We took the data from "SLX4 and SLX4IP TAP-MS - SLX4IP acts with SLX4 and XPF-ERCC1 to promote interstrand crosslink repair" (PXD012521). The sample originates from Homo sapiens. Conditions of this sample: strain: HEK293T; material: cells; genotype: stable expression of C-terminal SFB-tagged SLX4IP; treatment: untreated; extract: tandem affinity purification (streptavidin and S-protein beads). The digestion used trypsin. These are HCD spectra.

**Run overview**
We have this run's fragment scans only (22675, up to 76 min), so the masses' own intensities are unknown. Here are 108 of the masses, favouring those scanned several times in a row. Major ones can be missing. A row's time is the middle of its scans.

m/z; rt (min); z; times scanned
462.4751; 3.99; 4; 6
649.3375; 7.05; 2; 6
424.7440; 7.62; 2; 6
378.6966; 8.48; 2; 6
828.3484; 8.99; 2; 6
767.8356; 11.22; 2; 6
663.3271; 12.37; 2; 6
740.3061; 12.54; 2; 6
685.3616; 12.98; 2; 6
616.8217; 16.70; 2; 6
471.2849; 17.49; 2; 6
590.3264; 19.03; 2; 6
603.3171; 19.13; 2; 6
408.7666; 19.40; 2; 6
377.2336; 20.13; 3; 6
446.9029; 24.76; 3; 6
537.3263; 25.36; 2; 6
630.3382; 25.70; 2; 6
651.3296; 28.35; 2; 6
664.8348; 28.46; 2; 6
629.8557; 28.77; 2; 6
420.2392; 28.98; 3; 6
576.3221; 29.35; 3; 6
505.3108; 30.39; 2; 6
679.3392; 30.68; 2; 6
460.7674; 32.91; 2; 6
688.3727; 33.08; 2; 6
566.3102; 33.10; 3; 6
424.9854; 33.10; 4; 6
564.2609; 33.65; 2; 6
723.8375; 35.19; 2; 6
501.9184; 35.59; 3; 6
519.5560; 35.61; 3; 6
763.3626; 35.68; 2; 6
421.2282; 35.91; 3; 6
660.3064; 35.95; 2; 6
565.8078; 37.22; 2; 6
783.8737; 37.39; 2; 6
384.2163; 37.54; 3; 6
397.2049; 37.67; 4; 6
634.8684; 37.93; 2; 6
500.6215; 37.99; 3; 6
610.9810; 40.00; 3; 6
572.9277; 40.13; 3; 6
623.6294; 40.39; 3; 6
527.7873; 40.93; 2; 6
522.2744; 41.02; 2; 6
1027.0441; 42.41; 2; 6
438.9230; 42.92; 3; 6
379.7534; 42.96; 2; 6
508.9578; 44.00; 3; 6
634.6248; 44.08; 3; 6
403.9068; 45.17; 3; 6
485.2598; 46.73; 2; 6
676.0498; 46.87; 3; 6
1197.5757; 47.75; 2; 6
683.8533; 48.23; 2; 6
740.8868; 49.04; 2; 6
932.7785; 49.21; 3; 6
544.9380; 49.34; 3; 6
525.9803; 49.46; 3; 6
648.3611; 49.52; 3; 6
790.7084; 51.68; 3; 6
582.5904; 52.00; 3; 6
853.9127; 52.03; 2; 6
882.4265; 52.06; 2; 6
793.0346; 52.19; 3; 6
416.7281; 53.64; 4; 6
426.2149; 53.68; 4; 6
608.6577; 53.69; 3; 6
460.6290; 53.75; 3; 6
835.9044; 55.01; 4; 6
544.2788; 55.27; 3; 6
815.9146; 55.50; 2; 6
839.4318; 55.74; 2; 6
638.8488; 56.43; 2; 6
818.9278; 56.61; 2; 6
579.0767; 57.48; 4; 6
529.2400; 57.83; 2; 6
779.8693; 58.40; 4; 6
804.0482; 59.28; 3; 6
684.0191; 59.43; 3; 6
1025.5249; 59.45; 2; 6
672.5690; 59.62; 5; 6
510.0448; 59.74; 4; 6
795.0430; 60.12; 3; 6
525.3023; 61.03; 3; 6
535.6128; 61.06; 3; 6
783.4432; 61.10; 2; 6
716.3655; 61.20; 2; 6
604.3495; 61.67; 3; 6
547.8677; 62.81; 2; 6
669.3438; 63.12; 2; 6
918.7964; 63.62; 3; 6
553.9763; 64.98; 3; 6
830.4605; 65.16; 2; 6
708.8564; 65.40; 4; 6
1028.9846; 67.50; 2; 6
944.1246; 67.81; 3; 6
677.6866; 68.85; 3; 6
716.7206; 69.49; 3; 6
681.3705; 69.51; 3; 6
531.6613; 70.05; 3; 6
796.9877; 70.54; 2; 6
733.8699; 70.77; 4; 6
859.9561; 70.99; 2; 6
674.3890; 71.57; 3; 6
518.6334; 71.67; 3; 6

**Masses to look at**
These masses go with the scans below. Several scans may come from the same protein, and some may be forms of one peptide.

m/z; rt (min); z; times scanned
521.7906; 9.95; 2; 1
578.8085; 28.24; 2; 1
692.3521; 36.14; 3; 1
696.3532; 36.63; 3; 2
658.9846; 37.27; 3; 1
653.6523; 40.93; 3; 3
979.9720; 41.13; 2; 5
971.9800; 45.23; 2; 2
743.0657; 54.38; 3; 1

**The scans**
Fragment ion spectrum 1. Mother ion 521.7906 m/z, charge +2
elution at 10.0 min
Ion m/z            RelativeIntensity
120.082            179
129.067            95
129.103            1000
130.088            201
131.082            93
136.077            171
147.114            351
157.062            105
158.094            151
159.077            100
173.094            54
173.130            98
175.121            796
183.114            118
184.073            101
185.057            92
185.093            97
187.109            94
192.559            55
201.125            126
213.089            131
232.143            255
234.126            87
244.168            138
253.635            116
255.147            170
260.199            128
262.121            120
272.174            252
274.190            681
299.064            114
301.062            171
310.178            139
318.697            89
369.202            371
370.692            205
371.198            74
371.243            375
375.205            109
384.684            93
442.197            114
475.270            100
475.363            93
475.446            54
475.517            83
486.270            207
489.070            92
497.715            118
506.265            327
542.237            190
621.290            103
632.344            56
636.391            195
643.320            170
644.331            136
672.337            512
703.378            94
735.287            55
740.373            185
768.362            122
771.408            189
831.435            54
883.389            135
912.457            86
Candidates, best first:
1. LSREDAPVR [75%]
Assignments: y1 (175.121) | y2 (274.190) | b6 (672.337) | y3 (371.243) | b4 (486.270) | y1-NH3 (158.094) | b2 (201.125) | b2-H2O (183.114) | a2 (173.130) | y8-NH3 (912.457)

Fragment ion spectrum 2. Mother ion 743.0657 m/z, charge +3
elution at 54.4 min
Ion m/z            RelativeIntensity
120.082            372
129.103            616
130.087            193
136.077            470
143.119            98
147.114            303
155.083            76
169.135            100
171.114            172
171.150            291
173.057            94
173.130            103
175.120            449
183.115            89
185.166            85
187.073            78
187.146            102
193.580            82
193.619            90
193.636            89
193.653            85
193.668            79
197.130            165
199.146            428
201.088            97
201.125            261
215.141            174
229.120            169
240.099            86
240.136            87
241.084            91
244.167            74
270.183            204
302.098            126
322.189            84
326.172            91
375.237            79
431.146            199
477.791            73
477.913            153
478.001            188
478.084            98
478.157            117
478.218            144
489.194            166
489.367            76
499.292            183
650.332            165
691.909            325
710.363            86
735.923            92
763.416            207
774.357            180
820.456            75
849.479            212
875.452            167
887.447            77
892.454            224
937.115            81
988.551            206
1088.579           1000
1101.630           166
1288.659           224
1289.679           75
Candidates, best first:
1. DGEEVVESPALLLQKEDTVR [90%]
Assignments: y1 (175.120) | y12 2+ (691.909) | y15 2+ (849.479) | y8 (988.551) | b4 (431.146) | y7 (875.452) | y9 (1101.630) | b3 (302.098) | b2 (173.057) | y3 (375.237)

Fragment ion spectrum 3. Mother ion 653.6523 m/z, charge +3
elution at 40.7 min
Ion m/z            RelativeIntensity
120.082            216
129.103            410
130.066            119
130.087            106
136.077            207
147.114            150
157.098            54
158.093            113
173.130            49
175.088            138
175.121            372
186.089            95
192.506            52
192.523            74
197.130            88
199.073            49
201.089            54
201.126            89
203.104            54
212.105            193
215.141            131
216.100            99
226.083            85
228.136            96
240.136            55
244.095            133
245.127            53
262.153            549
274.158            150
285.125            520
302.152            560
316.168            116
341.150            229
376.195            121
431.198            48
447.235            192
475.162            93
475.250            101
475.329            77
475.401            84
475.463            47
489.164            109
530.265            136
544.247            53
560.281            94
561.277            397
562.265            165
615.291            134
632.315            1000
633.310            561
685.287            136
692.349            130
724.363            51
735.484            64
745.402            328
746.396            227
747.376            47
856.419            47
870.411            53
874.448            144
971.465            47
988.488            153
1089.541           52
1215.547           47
Candidates, best first:
1. VW(+15.99)LDPNETNEIANANSR [75%]
Assignments: y6 (632.315) | b2 (302.152) | y2 (262.153) | y5 (561.277) | y1 (175.121) | y7 (745.402) | int. PNE (341.150) | int. PN (212.105) | y4 (447.235) | y9 (988.488) | a2 (274.158) | y8 (874.448) | int. PNETNE (685.287) | b4 (530.265) | y6-NH3 (615.291) | int. NE (244.095) | y3 (376.195) | int. W(+15.99)L (316.168) | y1-NH3 (158.093) | int. TN (216.100) | int. AN (186.089) | int. NE-H2O (226.083) | b7 (870.411) | y5-NH3 (544.247) | y2-NH3 (245.127) | y10 (1089.541) | int. W(+15.99)LD (431.198) | b8 (971.465)

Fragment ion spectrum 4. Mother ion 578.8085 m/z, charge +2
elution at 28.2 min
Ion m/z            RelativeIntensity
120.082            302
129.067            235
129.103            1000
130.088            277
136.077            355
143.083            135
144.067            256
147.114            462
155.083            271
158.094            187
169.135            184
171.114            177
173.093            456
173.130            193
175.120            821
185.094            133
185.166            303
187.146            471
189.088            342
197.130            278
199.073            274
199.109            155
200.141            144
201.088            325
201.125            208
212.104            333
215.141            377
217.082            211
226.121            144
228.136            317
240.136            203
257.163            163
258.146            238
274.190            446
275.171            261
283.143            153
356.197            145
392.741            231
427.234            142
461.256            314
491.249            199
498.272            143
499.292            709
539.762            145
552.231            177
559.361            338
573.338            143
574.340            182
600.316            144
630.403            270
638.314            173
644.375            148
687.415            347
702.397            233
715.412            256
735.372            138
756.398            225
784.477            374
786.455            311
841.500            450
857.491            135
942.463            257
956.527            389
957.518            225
Candidates, best first:
1. AEDGPGASLALR [99%]
Assignments: y1 (175.120) | a2 (173.093) | y9 (841.500) | y10 (956.527) | y8 (784.477) | y7 (687.415) | y5 (559.361) | int. GPG (212.104) | b2 (201.088) | y6 (630.403) | y8 2+ (392.741) | y1-NH3 (158.094) | int. GPGA (283.143) | int. PGA (226.121)

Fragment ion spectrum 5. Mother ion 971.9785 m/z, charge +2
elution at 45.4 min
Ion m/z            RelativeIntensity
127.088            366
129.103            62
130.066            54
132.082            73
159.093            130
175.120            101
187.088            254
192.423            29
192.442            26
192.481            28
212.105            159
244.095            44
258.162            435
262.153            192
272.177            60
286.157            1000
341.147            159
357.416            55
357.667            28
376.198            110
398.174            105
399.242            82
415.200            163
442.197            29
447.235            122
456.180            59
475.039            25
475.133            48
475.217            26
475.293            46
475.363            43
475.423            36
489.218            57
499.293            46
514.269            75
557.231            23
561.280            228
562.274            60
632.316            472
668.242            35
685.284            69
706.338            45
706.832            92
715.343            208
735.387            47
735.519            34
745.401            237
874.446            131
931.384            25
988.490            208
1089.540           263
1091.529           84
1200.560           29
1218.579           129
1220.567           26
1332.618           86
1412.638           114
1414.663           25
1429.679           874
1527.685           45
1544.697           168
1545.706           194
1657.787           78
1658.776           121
Candidates, best first:
1. VWLDPNETNEIANANSR [99%]
Assignments: b2 (286.157) | y13 (1429.679) | y6 (632.316) | a2 (258.162) | y10 (1089.540) | y7 (745.401) | y5 (561.280) | y9 (988.490) | y13 2+ (715.343) | y14 M+1 (1545.706) | y2 (262.153) | y14 (1544.697) | int. WLD (415.200) | int. PN (212.105) | int. PNE (341.147) | y8 (874.446) | imm(W) (159.093) | y11 (1218.579) | y4 (447.235) | y15 M+1 (1658.776) | y3 (376.198) | y1 (175.120) | y13-NH3 2+ (706.832) | y12 (1332.618) | b3 (399.242) | y15 (1657.787) | b4 (514.269) | int. PNETNE (685.284) | int. DPNE (456.180) | y14-NH3 (1527.685) | y13-H2O 2+ (706.338) | int. NE (244.095) | y11-H2O (1200.560) | int. PNET (442.197)

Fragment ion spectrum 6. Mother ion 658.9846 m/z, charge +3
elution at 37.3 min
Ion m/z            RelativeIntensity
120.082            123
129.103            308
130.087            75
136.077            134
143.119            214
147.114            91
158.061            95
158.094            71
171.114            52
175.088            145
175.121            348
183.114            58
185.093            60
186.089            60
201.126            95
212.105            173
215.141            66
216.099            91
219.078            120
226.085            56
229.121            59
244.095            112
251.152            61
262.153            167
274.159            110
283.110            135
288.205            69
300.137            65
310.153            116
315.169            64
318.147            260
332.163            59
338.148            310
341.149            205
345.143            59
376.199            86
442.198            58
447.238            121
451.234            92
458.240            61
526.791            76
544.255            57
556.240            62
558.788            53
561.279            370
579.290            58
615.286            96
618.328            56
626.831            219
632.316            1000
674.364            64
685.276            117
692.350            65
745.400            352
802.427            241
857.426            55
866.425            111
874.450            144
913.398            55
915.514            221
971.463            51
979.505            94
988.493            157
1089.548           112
Against scan 5, the neutral mass is about 31.99 Da heavier. Recurring here: that scan's y3, y4, y5, y6, y7, y8, y9 and y10. Shifted by that mass: scan 5's b2 to 318.147.
Candidates, best first:
1. VW(+31.99)LDPNETNEIANANSR [90%]
Assignments: y6 (632.316) | y5 (561.279) | y7 (745.400) | y1 (175.121) | b2 (318.147) | int. PNE (341.149) | int. PN (212.105) | y2 (262.153) | y9 (988.493) | y8 (874.450) | y4 (447.238) | y10 (1089.548) | int. NE (244.095) | y6-NH3 (615.286) | int. LD-CO (201.126) | int. TN (216.099) | y3 (376.199) | y1-NH3 (158.094) | b2-H2O (300.137) | int. PNETN (556.240) | int. AN (186.089) | int. LD (229.121) | int. W(+31.99)L (332.163) | int. NET (345.143) | int. PNET (442.198) | y5-NH3 (544.255) | int. NE-H2O (226.085) | y8-NH3 (857.426) | y9-NH3 (971.463)

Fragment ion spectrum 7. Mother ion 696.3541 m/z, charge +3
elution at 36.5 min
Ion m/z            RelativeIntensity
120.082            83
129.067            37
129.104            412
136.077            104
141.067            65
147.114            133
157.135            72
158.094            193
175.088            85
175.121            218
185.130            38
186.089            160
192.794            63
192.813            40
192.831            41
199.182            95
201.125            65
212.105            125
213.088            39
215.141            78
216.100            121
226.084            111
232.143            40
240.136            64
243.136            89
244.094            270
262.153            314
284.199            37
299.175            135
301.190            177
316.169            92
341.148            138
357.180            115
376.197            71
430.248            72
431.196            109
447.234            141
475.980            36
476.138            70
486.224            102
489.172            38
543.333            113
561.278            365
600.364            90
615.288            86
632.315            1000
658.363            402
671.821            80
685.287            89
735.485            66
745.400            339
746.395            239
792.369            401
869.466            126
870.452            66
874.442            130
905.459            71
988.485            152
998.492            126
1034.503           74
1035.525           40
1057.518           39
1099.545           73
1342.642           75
Compared with scan 5, this peptide measures about 144.10 Da heavier. Shared peaks include scan 5's y2, y3, y4, y5, y6, y7, y8 and y9. Moved by the same mass: scan 5's b2 to 430.248 (b3 here), b3 to 543.333 (b4 here), b4 to 658.363 (b5 here).
Candidates, best first:
1. KVW(+15.99)LDPNETNEIANANSR [75%]
Assignments: y6 (632.315) | b5 (658.363) | y5 (561.278) | y7 (745.400) | y2 (262.153) | int. NE (244.094) | y1 (175.121) | y1-NH3 (158.094) | int. AN (186.089) | y9 (988.485) | y4 (447.234) | int. PNE (341.148) | int. IAN (299.175) | y8 (874.442) | b7 (869.466) | b8 (998.492) | int. PN (212.105) | int. TN (216.100) | int. NEI (357.180) | b4 (543.333) | int. NE-H2O (226.084) | int. W(+15.99)LD (431.196) | int. W(+15.99)L (316.169) | int. EI (243.136) | int. PNETNE (685.287) | y6-NH3 (615.288) | b11 2+ (671.821) | int. EI-CO (215.141) | b11 (1342.642) | b9 (1099.545) | b3 (430.248) | int. IA-CO (157.135) | y3 (376.197) | int. DP (213.088) | int. IA (185.130)

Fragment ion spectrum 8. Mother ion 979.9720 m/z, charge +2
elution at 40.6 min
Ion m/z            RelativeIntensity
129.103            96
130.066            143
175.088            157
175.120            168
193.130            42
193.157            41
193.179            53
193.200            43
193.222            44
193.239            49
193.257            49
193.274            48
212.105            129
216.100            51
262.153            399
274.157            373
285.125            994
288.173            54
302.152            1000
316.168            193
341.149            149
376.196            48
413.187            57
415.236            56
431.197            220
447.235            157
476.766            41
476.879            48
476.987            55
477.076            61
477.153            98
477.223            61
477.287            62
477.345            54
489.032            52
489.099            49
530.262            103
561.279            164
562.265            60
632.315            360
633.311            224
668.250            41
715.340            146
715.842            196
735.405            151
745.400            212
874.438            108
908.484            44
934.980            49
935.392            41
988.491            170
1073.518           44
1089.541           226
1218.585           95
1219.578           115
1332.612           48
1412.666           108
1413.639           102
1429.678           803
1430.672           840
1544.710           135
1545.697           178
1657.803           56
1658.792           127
Compared with scan 5, this peptide measures about 15.99 Da heavier. Shared peaks include scan 5's y9, y10, y11, y12, y13, y13 2+, y14 and y15. Moved by the same mass: scan 5's b2 to 302.152, b3 to 415.236, b4 to 530.262.
Candidates, best first:
1. VW(+15.99)LDPNETNEIANANSR [75%]
Assignments: b2 (302.152) | y13 M+1 (1430.672) | y13 (1429.678) | y2 (262.153) | a2 (274.157) | y6 (632.315) | y10 (1089.541) | int. W(+15.99)LD (431.197) | y7 (745.400) | y13 2+ M+1 (715.842) | int. W(+15.99)L (316.168) | y9 (988.491) | y1 (175.120) | y5 (561.279) | y4 (447.235) | int. PNE (341.149) | y13 2+ (715.340) | y14 (1544.710) | int. PN (212.105) | y11 M+1 (1219.578) | y8 (874.438) | y13-NH3 (1412.666) | b4 (530.262) | y11 (1218.585) | y15 (1657.803) | b3 (415.236) | int. W(+15.99)L-CO (288.173) | int. TN (216.100) | y12 (1332.612) | y3 (376.196)

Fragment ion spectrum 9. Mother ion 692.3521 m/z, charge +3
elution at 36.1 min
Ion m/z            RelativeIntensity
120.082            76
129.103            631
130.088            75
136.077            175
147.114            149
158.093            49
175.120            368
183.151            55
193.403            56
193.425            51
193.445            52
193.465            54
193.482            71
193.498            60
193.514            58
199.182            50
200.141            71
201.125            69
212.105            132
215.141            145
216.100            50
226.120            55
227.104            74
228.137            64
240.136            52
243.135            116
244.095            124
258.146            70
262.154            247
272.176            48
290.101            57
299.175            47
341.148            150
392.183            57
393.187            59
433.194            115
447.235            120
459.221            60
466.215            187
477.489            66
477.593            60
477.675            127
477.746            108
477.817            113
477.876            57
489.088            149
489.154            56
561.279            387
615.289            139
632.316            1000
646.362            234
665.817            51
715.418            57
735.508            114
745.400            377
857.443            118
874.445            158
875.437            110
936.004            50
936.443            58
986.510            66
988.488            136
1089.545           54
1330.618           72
Relative to scan 5, this peptide measures about 132.09 Da heavier. Recurring here: scan 5's y2, y4, y5, y6, y7, y8, y9 and y10. Moved by the same mass: scan 5's b4 to 646.362 (b5 here).
Candidates, best first:
1. KVW(+3.99)LDPNETNEIANANSR [80%]
Assignments: y6 (632.316) | y5 (561.279) | y7 (745.400) | y1 (175.120) | y2 (262.154) | b5 (646.362) | y8 (874.445) | int. PNE (341.148) | int. EI-CO (215.141) | y6-NH3 (615.289) | y9 (988.488) | int. PN (212.105) | int. NE (244.095) | y4 (447.235) | int. EI (243.135) | b8 (986.510) | y10 (1089.545) | b11 2+ (665.817) | int. TN (216.100) | y1-NH3 (158.093) | int. IAN (299.175)

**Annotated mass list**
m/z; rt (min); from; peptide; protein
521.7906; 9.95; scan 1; LSREDAPVR (uncertain); OBSL1, if the peptide is right
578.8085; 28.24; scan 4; AEDGPGASLALR; OBSL1
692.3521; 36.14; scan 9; KVW(+3.99)LDPNETNEIANANSR (uncertain); RPL19, if the peptide is right
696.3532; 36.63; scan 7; KVW(+15.99)LDPNETNEIANANSR (uncertain); RPL19, if the peptide is right
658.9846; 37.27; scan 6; VW(+31.99)LDPNETNEIANANSR; RPL19
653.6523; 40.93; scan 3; VW(+15.99)LDPNETNEIANANSR (uncertain); RPL19, if the peptide is right
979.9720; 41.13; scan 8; VW(+15.99)LDPNETNEIANANSR (uncertain); RPL19, if the peptide is right
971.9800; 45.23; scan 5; VWLDPNETNEIANANSR; RPL19
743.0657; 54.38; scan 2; DGEEVVESPALLLQKEDTVR; OBSL1

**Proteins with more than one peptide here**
- Scans 2 and 4: 2 peptides of Obscurin-like protein 1 (OBSL1, O75147). These scans cover residues 184-195 and 934-953 of its 1896 residues. Scan 1 may belong here too.